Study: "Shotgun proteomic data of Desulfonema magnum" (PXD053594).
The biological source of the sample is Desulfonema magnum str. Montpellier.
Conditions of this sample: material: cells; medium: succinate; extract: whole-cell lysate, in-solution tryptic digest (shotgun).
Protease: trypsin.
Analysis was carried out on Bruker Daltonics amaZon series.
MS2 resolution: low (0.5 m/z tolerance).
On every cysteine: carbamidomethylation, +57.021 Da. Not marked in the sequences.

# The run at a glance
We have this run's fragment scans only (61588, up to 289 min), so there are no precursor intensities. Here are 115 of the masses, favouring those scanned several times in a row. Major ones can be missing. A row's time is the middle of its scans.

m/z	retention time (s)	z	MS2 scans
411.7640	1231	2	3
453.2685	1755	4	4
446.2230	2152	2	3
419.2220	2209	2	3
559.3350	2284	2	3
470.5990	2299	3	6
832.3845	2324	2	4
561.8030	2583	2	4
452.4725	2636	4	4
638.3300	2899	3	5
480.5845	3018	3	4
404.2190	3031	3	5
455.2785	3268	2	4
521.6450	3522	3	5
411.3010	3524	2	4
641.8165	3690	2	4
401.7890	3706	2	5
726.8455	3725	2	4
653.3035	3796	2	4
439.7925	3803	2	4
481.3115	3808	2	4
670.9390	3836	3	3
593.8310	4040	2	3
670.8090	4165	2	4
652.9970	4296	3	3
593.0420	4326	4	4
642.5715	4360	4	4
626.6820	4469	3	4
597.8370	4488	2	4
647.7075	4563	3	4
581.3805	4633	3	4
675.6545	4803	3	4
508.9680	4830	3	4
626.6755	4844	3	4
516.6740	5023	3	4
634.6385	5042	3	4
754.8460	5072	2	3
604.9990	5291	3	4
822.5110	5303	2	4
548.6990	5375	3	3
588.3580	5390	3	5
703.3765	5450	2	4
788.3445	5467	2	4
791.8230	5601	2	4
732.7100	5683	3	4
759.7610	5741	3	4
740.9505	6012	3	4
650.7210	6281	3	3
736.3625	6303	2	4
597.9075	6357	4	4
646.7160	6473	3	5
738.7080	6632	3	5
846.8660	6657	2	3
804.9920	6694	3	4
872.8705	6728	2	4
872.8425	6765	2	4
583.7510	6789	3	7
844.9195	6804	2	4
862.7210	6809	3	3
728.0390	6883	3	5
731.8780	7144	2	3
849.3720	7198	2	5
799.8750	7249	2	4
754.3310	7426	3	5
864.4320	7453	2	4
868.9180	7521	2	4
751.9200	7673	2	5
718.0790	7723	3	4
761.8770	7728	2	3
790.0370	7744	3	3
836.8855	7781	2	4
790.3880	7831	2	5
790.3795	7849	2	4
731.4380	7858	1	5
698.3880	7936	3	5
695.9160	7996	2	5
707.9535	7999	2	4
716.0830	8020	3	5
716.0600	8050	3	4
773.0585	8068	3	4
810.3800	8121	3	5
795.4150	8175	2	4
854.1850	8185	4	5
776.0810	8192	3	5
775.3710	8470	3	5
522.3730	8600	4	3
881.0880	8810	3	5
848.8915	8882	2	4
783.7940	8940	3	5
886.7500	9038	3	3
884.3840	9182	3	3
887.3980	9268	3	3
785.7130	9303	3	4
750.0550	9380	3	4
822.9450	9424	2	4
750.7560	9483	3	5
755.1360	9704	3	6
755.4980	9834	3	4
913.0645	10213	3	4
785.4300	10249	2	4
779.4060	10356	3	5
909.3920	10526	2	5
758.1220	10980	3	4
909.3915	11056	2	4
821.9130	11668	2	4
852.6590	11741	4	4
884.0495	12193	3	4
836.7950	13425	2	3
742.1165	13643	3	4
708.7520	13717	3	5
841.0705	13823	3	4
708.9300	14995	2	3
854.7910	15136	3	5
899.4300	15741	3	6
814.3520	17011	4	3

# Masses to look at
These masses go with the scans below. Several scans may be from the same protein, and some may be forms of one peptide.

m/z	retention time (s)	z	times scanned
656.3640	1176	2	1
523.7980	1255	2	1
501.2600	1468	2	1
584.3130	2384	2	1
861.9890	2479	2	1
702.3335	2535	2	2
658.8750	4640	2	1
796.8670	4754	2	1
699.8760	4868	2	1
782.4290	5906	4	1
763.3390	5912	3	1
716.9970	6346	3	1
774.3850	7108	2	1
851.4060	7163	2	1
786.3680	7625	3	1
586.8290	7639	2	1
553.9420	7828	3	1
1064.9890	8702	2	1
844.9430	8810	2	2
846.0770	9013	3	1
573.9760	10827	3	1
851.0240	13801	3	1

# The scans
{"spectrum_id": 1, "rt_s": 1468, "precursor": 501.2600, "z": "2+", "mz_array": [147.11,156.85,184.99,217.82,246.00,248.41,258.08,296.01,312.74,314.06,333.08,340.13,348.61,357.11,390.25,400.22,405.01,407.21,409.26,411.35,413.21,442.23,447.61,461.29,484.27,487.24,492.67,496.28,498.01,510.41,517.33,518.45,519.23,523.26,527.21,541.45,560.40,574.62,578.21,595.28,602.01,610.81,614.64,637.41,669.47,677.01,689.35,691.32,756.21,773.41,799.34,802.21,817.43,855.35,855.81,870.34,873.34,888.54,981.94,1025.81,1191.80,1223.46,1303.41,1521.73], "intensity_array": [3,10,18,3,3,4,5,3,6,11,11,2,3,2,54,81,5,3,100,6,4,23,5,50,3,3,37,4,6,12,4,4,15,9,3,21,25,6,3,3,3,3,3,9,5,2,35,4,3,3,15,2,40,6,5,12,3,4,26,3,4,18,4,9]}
Potential peptides: {"IAQEVAGGEK": "99%"}
Fragment annotation: 147.11 (y1); 184.99 (b2); 258.08 (y2-H2O); 296.01 (b3-NH3); 333.08 (y3); 390.25 (y4); 400.22 (y8-H2O++); 409.26 (y8++); 442.23 (b4); 461.29 (y5); 492.67 (precursor-H2O++); 523.26 (b5-H2O); 541.45 (b5); 560.40 (y6); 595.28 (b6-NH3); 669.47 (b7); 689.35 (y7); 799.34 (y8-H2O); 817.43 (y8); 855.35 (b9); 870.34 (y9-H2O); 888.54 (y9)

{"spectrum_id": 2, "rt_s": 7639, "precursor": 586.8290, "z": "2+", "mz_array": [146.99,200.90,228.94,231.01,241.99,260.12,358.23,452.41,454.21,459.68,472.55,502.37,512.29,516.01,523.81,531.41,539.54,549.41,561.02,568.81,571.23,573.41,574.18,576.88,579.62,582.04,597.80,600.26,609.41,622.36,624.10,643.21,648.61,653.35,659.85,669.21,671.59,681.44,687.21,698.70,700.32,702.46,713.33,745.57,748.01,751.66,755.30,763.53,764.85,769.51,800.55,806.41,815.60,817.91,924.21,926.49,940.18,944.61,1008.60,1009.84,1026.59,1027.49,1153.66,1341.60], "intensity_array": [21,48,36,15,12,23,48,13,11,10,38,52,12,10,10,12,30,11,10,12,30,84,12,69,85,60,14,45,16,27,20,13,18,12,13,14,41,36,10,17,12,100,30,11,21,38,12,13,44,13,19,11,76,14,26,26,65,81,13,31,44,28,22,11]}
Potential peptides: {"DLELEAELLK": "99%"}
Fragment annotation: 260.12 (y2); 358.23 (b3); 502.37 (y4); 573.41 (y5); 600.26 (b5); 653.35 (b6-H2O); 702.46 (y6); 800.55 (b7); 815.60 (y7); 944.61 (y8); 1008.60 (b9-H2O); 1026.59 (b9); 1027.49 (b9 iso1)

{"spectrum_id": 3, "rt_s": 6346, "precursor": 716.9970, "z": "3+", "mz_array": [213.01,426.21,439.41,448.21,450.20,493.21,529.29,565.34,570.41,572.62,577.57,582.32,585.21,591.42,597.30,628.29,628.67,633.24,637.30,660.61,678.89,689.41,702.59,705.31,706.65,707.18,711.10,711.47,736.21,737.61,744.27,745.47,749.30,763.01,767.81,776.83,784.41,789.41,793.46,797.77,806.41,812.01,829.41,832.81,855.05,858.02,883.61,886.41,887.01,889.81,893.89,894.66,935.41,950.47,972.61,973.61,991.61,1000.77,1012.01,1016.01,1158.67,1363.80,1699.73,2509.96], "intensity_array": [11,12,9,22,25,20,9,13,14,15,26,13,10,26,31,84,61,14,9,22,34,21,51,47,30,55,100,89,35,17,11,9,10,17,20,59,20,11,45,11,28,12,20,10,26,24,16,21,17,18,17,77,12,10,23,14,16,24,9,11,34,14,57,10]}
Potential peptides: {"HTVNLIDTPGDQNFFSDTK": "99%"}
Fragment annotation: 448.21 (b8++); 450.20 (y4); 565.34 (b5); 582.32 (b11++); 597.30 (y5); 628.29 (y11++); 637.30 (b12-H2O++); 678.89 (y12++); 711.10 (precursor-H2O+++); 736.21 (y13++); 744.27 (y6); 767.81 (b14-H2O++); 776.83 (b14++); 793.46 (b7); 893.89 (b16++); 991.61 (b9); 1158.67 (y10); 1699.73 (b15)

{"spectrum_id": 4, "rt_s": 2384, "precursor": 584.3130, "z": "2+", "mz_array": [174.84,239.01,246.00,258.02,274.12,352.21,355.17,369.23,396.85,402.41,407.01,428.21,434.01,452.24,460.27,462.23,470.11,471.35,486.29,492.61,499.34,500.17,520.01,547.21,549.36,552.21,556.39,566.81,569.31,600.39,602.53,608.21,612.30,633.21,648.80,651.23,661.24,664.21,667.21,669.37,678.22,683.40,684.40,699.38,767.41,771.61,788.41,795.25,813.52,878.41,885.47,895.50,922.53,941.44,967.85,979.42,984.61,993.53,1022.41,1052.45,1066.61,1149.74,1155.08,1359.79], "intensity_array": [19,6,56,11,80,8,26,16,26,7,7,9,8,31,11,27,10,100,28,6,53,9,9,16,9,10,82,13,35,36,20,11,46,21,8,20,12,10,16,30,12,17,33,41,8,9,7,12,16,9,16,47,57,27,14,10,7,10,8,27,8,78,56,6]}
Potential peptides: {"IIQEQGPGVAR": "99%"}
Fragment annotation: 246.00 (y2); 355.17 (b3); 402.41 (y4); 471.35 (y9++); 499.34 (y5); 500.17 (y5 iso1); 556.39 (y6); 612.30 (b5); 669.37 (b6); 684.40 (y7); 813.52 (y8); 922.53 (b9); 941.44 (y9); 993.53 (b10)

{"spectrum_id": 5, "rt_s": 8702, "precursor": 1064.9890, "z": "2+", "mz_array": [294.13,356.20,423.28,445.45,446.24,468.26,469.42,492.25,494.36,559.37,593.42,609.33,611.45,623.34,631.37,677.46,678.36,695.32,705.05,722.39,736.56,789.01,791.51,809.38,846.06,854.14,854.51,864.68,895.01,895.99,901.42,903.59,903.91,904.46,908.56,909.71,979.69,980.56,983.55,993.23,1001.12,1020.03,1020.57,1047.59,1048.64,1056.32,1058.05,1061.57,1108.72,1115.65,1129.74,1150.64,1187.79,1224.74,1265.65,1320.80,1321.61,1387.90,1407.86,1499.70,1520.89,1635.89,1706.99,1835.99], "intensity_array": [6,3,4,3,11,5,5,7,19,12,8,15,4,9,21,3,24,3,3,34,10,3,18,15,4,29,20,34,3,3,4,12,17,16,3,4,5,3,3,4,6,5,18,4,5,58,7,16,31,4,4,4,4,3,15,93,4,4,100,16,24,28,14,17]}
Potential peptides: {"YCVWLSPDEDKLESIFK": "99%"}
Fragment annotation: 423.28 (b3); 494.36 (y4); 609.33 (b4); 623.34 (y5); 722.39 (b5); 736.56 (y6); 791.51 (b6-H2O); 809.38 (b6); 854.14 (y14++); 864.68 (y7); 903.91 (y15++); 979.69 (y8); 980.56 (y8 iso1); 1056.32 (precursor-H2O++); 1108.72 (y9); 1150.64 (b9); 1265.65 (b10); 1320.80 (y11); 1321.61 (y11 iso1); 1407.86 (y12); 1520.89 (y13); 1635.89 (b13); 1706.99 (y14); 1835.99 (b15)

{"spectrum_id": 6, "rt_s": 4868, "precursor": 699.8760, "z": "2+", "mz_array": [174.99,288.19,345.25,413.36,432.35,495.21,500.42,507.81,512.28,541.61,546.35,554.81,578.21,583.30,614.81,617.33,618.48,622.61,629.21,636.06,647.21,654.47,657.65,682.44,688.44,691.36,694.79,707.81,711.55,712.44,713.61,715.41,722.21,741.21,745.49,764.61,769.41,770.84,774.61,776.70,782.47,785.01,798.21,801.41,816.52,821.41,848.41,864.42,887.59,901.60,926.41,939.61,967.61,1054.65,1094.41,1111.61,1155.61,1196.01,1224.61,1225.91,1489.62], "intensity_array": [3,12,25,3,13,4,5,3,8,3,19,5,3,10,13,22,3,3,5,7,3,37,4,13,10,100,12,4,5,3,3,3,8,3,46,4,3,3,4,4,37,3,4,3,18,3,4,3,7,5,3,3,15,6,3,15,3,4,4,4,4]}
Potential peptides: {"VALEVAAGAANSGLR": "99%"}
Fragment annotation: 288.19 (y2); 345.25 (y3); 413.36 (b4); 432.35 (y4); 512.28 (b5); 546.35 (y5); 583.30 (b6); 614.81 (y13++); 617.33 (y6); 618.48 (y6 iso1); 654.47 (b7); 688.44 (y7); 691.36 (precursor-H2O++); 711.55 (b8); 745.49 (y8); 764.61 (b9-H2O); 782.47 (b9); 816.52 (y9); 887.59 (y10); 939.61 (a11); 967.61 (b11); 1054.65 (b12); 1111.61 (b13); 1224.61 (b14)

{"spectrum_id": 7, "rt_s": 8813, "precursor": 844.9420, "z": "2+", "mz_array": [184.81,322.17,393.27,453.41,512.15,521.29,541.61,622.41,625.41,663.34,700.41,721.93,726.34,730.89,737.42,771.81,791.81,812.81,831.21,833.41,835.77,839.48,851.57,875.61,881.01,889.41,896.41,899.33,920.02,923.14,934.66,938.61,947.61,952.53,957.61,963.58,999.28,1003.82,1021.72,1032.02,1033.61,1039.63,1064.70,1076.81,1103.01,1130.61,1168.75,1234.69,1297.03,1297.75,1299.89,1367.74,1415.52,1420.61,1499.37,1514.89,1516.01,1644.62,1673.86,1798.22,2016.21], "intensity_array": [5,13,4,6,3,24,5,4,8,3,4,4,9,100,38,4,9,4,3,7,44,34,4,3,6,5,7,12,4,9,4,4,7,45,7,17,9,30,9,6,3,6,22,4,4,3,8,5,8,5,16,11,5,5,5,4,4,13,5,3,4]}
Potential peptides: {"IDPEGLTLLSEQAFR": "99%"}
Fragment annotation: 322.17 (y2); 393.27 (y3); 512.15 (b5); 521.29 (y4); 625.41 (b6); 721.93 (y13-H2O++); 726.34 (b7); 730.89 (y13++); 737.42 (y6); 833.41 (y7-NH3); 835.77 (precursor-H2O++); 839.48 (b8); 934.66 (b9-H2O); 952.53 (b9); 963.58 (y8); 1021.72 (b10-H2O); 1039.63 (b10); 1064.70 (y9); 1168.75 (b11); 1234.69 (y11); 1367.74 (b13); 1514.89 (b14); 1516.01 (b14 iso1)

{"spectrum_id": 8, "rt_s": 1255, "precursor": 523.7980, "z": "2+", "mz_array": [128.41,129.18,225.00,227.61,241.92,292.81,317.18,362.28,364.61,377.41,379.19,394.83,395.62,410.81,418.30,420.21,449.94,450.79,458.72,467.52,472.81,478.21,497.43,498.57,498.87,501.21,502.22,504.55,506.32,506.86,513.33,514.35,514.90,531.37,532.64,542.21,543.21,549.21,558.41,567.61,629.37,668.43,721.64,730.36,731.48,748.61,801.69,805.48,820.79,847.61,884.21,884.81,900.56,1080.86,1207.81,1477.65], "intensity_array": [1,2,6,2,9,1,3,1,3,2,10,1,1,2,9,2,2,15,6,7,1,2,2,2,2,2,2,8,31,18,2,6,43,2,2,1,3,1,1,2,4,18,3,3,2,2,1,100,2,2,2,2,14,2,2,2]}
Potential peptides: {"LQHHLTAVK": "99%"}
Fragment annotation: 225.00 (b2-NH3); 317.18 (y3); 379.19 (b3); 418.30 (y4); 450.79 (b8++); 467.52 (y8++); 514.35 (y5-NH3); 514.90 (precursor-H2O++); 531.37 (y5); 629.37 (b5); 668.43 (y6); 730.36 (b6); 805.48 (y7); 900.56 (b8)

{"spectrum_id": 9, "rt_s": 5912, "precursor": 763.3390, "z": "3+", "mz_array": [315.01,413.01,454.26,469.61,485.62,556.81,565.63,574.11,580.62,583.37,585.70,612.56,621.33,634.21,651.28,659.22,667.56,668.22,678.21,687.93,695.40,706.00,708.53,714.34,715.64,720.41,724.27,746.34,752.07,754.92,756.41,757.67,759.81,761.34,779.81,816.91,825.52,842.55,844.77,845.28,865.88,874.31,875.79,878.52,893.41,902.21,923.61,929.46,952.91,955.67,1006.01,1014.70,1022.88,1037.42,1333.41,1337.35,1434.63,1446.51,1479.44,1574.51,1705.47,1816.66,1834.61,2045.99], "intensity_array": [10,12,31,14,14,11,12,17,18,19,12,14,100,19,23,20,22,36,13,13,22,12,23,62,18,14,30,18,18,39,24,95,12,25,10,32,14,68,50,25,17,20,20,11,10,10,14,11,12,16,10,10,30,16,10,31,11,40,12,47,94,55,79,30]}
Potential peptides: {"QSGGHGQYGDCWIQMEPLPK": "99%"}
Fragment annotation: 454.26 (y4); 485.62 (b10-NH3++ or b10-H2O++); 565.63 (b11-NH3++ or b11-H2O++); 574.11 (b11++); 583.37 (y5); 634.21 (b7-H2O); 651.28 (y10++); 667.56 (b12++); 714.34 (y6); 724.27 (b13++); 757.67 (precursor-H2O+++); 842.55 (y7); 844.77 (b15-H2O++ or b15-NH3++); 874.31 (y14-NH3++ or y14-H2O++); 1022.88 (b18++); 1037.42 (y18++); 1333.41 (b12); 1446.51 (b13); 1574.51 (b14); 1705.47 (b15); 1816.66 (b16-H2O); 1834.61 (b16)

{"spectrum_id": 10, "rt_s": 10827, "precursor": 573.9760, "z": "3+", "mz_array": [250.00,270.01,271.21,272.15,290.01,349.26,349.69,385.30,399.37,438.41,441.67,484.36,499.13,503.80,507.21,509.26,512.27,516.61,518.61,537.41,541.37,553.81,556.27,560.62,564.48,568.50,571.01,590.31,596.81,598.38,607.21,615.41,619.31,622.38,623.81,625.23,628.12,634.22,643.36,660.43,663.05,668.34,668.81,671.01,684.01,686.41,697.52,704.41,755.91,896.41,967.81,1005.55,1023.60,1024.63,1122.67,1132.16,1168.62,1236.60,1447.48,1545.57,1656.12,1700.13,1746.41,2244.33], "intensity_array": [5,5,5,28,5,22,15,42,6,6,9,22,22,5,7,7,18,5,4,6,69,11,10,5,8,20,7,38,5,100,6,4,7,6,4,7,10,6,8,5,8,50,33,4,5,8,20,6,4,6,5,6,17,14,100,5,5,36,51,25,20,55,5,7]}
Potential peptides: {"GSGFEFVDAIVGGVIPR": "99%"}
Fragment annotation: 271.21 (y5++); 272.15 (y2); 349.26 (b4); 349.69 (y7++); 385.30 (y3); 441.67 (y9++); 484.36 (y4); 499.13 (y10++); 512.27 (b10++); 541.37 (y5); 590.31 (b12++); 598.38 (y6); 607.21 (b6-H2O); 625.23 (b6); 668.34 (b14++); 686.41 (y13++); 697.52 (y7); 1005.55 (b10-H2O); 1023.60 (b10); 1024.63 (b10 iso1); 1122.67 (b11); 1236.60 (b13); 1545.57 (b16)

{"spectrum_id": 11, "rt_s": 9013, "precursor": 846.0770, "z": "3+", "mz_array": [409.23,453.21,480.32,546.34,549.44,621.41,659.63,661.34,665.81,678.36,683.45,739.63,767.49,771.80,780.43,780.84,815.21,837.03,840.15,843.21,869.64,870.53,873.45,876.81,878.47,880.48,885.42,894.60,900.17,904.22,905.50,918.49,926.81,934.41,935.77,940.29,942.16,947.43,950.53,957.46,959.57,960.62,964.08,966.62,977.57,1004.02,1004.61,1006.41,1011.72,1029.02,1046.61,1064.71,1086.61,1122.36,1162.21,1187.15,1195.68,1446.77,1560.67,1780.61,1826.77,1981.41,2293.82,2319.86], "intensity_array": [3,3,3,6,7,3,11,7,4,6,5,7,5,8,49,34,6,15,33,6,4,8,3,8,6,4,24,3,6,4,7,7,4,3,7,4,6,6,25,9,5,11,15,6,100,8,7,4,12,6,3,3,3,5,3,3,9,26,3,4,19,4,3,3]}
Potential peptides: {"GCFEEPKPIIFQLPIGTEADFK": "99%"}
Fragment annotation: 409.23 (y3); 480.32 (y4); 659.63 (b11++); 683.45 (y12++); 767.49 (y7); 771.80 (b13-H2O++ or b13-NH3++); 780.43 (b13++); 840.15 (precursor-H2O+++); 880.48 (y8); 885.42 (b15++); 900.17 (y16-H2O++); 957.46 (y17++); 959.57 (y9-H2O); 960.62 (y9-NH3); 977.57 (y9); 1029.02 (b18++); 1064.71 (b19++); 1086.61 (y19++); 1122.36 (b20++); 1195.68 (b21++); 1446.77 (b12); 1826.77 (b16)

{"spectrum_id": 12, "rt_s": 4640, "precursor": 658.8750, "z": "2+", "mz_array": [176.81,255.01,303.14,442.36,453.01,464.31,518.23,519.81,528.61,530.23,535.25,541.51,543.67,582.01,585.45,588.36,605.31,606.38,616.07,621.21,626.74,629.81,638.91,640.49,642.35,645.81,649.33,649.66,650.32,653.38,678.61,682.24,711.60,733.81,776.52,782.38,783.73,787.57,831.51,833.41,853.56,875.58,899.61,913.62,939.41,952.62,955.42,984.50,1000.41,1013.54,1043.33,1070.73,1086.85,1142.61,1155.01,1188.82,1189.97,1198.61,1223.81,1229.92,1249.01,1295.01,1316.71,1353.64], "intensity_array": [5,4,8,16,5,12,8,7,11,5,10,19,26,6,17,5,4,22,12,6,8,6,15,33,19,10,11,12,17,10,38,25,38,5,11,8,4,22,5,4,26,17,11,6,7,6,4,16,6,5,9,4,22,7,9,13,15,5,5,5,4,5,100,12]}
Potential peptides: {"KGFMAAAVVPAVR": "99%"}
Fragment annotation: 442.36 (y4); 464.31 (b4); 518.23 (b5-NH3); 535.25 (b5); 541.51 (y5); 588.36 (b6-H2O); 606.38 (b6); 640.49 (y6); 711.60 (y7); 776.52 (b8); 853.56 (y9); 875.58 (b9); 984.50 (y10); 1142.61 (b12); 1188.82 (y12)

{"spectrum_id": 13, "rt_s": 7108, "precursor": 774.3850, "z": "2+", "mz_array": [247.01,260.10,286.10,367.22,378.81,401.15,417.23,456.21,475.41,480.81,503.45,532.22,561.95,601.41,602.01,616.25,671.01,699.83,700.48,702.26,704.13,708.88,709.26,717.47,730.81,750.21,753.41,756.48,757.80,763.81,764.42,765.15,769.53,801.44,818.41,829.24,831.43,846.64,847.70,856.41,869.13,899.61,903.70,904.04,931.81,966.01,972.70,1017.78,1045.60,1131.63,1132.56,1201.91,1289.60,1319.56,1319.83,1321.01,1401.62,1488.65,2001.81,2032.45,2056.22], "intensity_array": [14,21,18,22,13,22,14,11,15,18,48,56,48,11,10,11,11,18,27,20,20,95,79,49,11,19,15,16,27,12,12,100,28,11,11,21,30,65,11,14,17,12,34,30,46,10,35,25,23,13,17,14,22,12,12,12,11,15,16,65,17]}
Potential peptides: {"MPGMDGIETLNEIK": "99%"}
Fragment annotation: 260.10 (y2); 286.10 (b3); 417.23 (b4); 503.45 (y4); 532.22 (b5); 616.25 (y5); 700.48 (y6-NH3); 702.26 (b7); 708.88 (y13++); 717.47 (y6); 765.15 (precursor-H2O++); 831.43 (b8); 846.64 (y7); 847.70 (y7 iso1); 1045.60 (b10); 1131.63 (y10); 1319.83 (y12); 1321.01 (y12 iso1); 1401.62 (b13)

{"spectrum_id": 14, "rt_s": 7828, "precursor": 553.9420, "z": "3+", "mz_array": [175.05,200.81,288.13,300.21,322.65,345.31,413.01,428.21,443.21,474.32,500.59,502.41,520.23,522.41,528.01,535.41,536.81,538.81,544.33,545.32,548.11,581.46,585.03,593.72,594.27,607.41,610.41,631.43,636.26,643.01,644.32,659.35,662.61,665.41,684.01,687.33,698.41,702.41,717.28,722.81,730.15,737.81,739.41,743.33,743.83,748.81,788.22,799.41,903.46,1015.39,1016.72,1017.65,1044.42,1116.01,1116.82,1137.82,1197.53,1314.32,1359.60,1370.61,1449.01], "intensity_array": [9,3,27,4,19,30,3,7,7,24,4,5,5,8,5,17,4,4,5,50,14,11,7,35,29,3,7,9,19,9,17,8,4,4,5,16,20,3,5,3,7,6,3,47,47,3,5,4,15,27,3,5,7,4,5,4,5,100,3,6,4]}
Potential peptides: {"TGETQSIADLVAEGIR": "99%"}
Fragment annotation: 175.05 (y1); 288.13 (y2 or b3); 322.65 (y6++); 345.31 (y3); 443.21 (b9-H2O++); 474.32 (y4); 545.32 (y5); 548.11 (precursor-H2O+++); 585.03 (b12-H2O++); 593.72 (b12++); 636.26 (y12++); 644.32 (y6); 687.33 (y13++ or b14++); 717.28 (b7); 739.41 (y7-H2O); 743.33 (b15++); 788.22 (b8); 903.46 (b9)

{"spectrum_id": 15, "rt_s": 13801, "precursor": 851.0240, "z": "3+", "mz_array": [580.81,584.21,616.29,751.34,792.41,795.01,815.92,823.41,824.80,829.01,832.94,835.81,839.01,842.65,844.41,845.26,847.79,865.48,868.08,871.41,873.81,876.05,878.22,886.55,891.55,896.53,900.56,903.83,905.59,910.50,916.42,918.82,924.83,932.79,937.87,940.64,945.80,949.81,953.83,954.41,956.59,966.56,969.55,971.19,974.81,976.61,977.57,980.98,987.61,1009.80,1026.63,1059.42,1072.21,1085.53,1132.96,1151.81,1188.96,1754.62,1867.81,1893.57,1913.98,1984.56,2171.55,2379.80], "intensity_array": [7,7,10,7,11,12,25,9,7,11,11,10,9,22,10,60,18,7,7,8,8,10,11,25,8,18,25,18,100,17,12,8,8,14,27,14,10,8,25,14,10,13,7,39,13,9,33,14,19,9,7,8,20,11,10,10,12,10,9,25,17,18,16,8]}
Potential peptides: not identified

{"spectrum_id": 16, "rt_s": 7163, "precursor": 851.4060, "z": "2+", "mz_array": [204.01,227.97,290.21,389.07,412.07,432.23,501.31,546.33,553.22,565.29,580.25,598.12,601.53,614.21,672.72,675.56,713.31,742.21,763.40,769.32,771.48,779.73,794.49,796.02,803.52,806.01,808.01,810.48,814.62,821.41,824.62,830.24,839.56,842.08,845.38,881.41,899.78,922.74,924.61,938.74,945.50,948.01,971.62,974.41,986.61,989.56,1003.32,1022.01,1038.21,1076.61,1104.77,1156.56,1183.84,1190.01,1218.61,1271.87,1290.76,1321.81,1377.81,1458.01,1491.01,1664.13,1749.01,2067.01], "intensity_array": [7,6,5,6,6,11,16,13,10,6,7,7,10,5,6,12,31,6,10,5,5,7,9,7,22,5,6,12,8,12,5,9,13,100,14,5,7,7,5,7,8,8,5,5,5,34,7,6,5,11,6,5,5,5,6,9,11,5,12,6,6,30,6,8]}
Potential peptides: {"PNISWDSVQENWVK": "99%"}
Fragment annotation: 432.23 (y3); 546.33 (y4); 553.22 (y9++); 580.25 (b5-H2O); 675.56 (y5); 713.31 (b6); 803.52 (y6); 842.08 (precursor-H2O++); 881.41 (b8-H2O); 971.62 (y8-H2O); 989.56 (y8); 1104.77 (y9); 1156.56 (b10); 1290.76 (y10); 1377.81 (y11)

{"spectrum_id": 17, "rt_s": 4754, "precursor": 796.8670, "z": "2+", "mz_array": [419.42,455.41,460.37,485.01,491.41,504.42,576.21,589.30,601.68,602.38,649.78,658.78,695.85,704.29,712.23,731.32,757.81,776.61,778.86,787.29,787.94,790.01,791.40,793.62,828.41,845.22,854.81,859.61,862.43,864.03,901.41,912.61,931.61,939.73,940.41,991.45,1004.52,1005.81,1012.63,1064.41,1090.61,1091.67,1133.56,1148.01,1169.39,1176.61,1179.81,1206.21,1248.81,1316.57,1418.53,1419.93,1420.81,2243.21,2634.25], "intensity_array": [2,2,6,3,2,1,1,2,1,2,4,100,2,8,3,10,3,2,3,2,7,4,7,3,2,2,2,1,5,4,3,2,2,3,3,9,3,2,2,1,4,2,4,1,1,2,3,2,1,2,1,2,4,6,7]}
Potential peptides: {"YLPEVEASDEDAVR": "99%"}
Fragment annotation: 460.37 (y4); 589.30 (y5); 602.38 (b5); 649.78 (y12-H2O++); 658.78 (y12++); 704.29 (y6); 731.32 (b6); 787.94 (precursor-H2O++); 791.40 (y7); 862.43 (y8); 991.45 (y9); 1004.52 (b9); 1090.61 (y10); 1091.67 (y10 iso1); 1133.56 (b10); 1316.57 (y12)

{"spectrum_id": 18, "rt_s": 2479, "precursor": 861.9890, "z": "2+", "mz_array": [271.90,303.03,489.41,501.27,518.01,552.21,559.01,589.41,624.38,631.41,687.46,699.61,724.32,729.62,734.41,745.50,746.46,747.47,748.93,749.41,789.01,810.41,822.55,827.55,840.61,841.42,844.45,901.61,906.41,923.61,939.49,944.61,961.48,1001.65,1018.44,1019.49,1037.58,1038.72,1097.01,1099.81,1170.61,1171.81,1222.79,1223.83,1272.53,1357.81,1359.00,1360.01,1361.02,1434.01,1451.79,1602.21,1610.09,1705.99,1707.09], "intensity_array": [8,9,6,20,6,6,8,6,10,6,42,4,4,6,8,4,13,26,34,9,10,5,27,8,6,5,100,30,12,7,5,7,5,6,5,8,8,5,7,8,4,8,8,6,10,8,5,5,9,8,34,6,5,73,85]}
Potential peptides: {"INHSTAVVTLGETKPR": "99%"}
Fragment annotation: 501.27 (y4); 624.38 (b6); 687.46 (y6); 822.55 (b8); 901.61 (y8); 906.41 (b9-NH3); 923.61 (b9); 1019.49 (b10-NH3); 1099.81 (y10); 1170.61 (y11); 1222.79 (b12); 1223.83 (b12 iso1); 1451.79 (b14); 1610.09 (y15)

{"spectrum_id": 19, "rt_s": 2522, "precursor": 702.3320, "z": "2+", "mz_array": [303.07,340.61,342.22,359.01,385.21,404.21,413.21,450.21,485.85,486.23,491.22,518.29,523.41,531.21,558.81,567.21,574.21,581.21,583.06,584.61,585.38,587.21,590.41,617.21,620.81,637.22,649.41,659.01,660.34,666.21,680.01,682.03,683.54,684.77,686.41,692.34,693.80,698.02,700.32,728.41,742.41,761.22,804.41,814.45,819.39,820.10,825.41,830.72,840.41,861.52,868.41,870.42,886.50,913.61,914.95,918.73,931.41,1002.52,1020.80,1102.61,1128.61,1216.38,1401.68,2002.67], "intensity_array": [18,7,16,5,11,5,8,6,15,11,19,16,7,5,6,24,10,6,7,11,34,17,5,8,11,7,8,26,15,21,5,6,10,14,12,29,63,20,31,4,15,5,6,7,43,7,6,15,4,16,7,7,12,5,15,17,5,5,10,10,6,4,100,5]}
Potential peptides: {"VADVTVDGESQGAR": "99%"}
Fragment annotation: 303.07 (y3); 385.21 (b4); 413.21 (y4-H2O); 486.23 (b5); 518.29 (y5); 567.21 (b6-H2O); 585.38 (b6); 617.21 (y12++); 686.41 (y7-H2O); 693.80 (precursor-H2O++); 700.32 (b7); 819.39 (y8); 868.41 (b9-H2O); 886.50 (b9); 918.73 (y9); 1002.52 (y10-NH3)

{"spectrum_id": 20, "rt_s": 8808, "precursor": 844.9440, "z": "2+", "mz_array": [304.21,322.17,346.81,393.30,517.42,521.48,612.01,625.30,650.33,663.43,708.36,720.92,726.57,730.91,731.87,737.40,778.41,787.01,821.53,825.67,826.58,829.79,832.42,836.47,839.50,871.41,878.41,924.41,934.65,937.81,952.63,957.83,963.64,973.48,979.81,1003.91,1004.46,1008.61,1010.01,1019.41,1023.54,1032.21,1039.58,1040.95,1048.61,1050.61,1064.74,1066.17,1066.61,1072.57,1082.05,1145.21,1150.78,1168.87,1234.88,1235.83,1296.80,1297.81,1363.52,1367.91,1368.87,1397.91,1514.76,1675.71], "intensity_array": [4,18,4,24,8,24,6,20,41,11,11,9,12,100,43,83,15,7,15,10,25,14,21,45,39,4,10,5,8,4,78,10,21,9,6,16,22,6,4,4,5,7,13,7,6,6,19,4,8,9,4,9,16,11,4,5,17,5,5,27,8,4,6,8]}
Same precursor as scan 7 and at about the same time. Shared peaks include that scan's y2, y3, y4, y6, y8, y9, y11 and y13++.
Potential peptides: {"IDPEGLTLLSEQAFR": "99%"}
Fragment annotation: 304.21 (y2-H2O); 322.17 (y2); 393.30 (y3); 521.48 (y4); 625.30 (b6); 650.33 (y5); 708.36 (b7-H2O); 726.57 (b7); 730.91 (y13++); 737.40 (y6); 821.53 (b8-H2O); 832.42 (y7-H2O); 839.50 (b8); 934.65 (b9-H2O); 952.63 (b9); 963.64 (y8); 1039.58 (b10); 1064.74 (y9); 1150.78 (b11-H2O); 1168.87 (b11); 1234.88 (y11); 1296.80 (b12); 1297.81 (b12 iso1); 1367.91 (b13); 1368.87 (b13 iso1); 1514.76 (b14)

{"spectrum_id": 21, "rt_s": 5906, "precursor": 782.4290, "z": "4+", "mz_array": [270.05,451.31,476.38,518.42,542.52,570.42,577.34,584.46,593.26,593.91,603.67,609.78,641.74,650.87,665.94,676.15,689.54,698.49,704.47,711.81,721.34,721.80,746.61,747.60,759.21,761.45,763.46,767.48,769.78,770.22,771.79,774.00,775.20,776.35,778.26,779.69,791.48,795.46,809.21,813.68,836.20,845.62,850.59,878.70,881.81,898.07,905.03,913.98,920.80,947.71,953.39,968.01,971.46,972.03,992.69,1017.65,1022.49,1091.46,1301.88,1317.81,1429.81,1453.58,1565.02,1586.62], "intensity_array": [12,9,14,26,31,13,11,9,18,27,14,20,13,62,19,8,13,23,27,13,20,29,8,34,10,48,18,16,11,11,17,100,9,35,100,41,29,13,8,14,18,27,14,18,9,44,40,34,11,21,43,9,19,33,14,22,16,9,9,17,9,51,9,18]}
Potential peptides: {"LRPVLPDGVHTFGAQTHPADGNVGITVTTR": "99%"}
Fragment annotation: 476.38 (y4); 577.34 (y5); 650.87 (y13++); 665.94 (b19+++); 704.47 (b20+++); 747.60 (y7); 761.45 (b22+++); 770.22 (y15++); 778.26 (precursor-H2O++++); 779.69 (y23+++); 791.48 (b7); 845.62 (b16++); 898.07 (y18++); 905.03 (b17-H2O++); 913.98 (b17++); 947.71 (b9); 953.39 (y28+++); 971.46 (y19++); 1017.65 (y10); 1022.49 (y20++)

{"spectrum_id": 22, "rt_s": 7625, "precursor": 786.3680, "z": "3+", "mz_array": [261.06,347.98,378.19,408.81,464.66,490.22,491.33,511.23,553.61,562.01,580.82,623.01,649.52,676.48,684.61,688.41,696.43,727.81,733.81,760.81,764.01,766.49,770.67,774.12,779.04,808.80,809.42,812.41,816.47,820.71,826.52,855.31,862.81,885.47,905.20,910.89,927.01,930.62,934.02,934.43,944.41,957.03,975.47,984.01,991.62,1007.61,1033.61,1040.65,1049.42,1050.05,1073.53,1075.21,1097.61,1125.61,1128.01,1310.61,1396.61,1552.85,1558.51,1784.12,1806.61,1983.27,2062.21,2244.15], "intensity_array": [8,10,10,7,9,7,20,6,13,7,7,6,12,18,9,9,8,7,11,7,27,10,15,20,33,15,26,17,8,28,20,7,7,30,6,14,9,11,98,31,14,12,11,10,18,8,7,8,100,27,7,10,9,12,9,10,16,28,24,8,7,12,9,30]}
Potential peptides: {"IFDDPESSDNDRYVALEMLK": "99%"}
Fragment annotation: 261.06 (b2); 491.33 (b4); 562.01 (y9++); 623.01 (y16+++); 676.48 (y11++); 696.43 (b12++); 733.81 (y12++); 820.71 (y14++); 862.81 (b15++); 885.47 (y15++); 910.89 (b16-NH3++ or b16-H2O++); 934.02 (y16++); 984.01 (b17++); 991.62 (y17++); 1040.65 (b18-H2O++ or y18-NH3++); 1049.42 (b18++ or y18++); 2244.15 (y19)

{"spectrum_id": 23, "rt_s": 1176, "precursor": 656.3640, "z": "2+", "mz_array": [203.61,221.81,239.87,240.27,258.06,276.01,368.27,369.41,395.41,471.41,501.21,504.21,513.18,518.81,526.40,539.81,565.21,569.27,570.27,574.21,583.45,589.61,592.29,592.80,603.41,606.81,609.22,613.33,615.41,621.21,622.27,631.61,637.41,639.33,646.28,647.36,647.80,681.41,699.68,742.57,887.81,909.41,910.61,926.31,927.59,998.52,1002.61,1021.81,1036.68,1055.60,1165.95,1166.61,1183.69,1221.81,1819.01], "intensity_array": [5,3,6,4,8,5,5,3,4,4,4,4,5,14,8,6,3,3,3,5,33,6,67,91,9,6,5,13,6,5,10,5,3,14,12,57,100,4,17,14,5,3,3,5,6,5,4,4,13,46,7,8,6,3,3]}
Potential peptides: {"KKEIAESLHEK": "99%"}
Fragment annotation: 240.27 (b2-NH3); 368.27 (b3-H2O); 395.41 (y3-H2O); 471.41 (a4); 518.81 (b9++); 526.40 (y4); 570.27 (b5); 583.45 (b10++ or y10-H2O++); 592.80 (y10++); 613.33 (y5); 647.80 (precursor-H2O++); 681.41 (b6-H2O); 699.68 (b6); 742.57 (y6); 909.41 (y8-NH3); 1036.68 (b9); 1055.60 (y9); 1166.61 (y10-NH3); 1183.69 (y10)

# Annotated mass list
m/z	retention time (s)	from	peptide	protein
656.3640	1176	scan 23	KKEIAESLHEK	rplJ
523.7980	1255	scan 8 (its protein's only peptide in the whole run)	LQHHLTAVK	prkA (rests on one peptide)
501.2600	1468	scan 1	IAQEVAGGEK	DUF1638 (A0A975BKP0)
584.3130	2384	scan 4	IIQEQGPGVAR	DUF1638 (A0A975BKP0)
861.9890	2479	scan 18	INHSTAVVTLGETKPR	iorA2
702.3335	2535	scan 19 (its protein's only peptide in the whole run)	VADVTVDGESQGAR	Dockerin domain-containing protein (A0A975BPF7) (rests on one peptide)
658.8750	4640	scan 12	KGFMAAAVVPAVR	Acetyl-CoA acetyltransferase (A0A975GRY0)
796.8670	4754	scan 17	YLPEVEASDEDAVR	fumA
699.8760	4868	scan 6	VALEVAAGAANSGLR	iorA2
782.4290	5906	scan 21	LRPVLPDGVHTFGAQTHPADGNVGITVTTR	Acetyl-CoA acetyltransferase (A0A975GRY0)
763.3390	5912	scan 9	QSGGHGQYGDCWIQMEPLPK	fusA2
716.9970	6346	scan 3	HTVNLIDTPGDQNFFSDTK	fusA2
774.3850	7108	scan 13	MPGMDGIETLNEIK	Two component system response regulator (A0A975BR56)
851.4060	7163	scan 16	PNISWDSVQENWVK	DUF4242 (A0A975BTC4)
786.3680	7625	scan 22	IFDDPESSDNDRYVALEMLK	fumA
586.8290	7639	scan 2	DLELEAELLK	fumA
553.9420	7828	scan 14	TGETQSIADLVAEGIR	Flavodoxin domain-containing protein (A0A975BVG1)
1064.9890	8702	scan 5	YCVWLSPDEDKLESIFK	DUF4242 (A0A975BTC4)
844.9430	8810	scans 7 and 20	IDPEGLTLLSEQAFR	fumA
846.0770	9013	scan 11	GCFEEPKPIIFQLPIGTEADFK	fusA2
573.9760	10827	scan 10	GSGFEFVDAIVGGVIPR	fusA2
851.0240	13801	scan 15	not assigned	-

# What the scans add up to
- Scans 1 and 4: 2 peptides of DUF1638 (dnm_035180, A0A975BKP0). These scans cover residues 90-100 and 119-128 of its 217 residues.
- Scans 2, 7, 17, 20 and 22: 4 peptides of Fumarate hydratase class I (fumA, A0A975BU05). These scans cover residues 40-54, 71-90, 267-276 and 343-356 of its 535 residues.
- Scans 3, 9, 10 and 11: 4 peptides of Elongation factor G (fusA2, A0A975GQC8). These scans cover residues 73-91, 151-172 and 495-531 of its 690 residues.
- Scans 5 and 16: 2 peptides of DUF4242 (dnm_073450, A0A975BTC4). These scans cover residues 14-27 and 49-65 of its 104 residues.
- Scans 6 and 18: 2 peptides of Indolepyruvate oxidoreductase subunit IorA (iorA2, A0A975BQ53). These scans cover residues 67-81 and 175-190 of its 617 residues.
- Scans 12 and 21: 2 peptides of Acetyl-CoA acetyltransferase (dnm_074420, A0A975GRY0). These scans cover residues 234-263 and 289-301 of its 396 residues.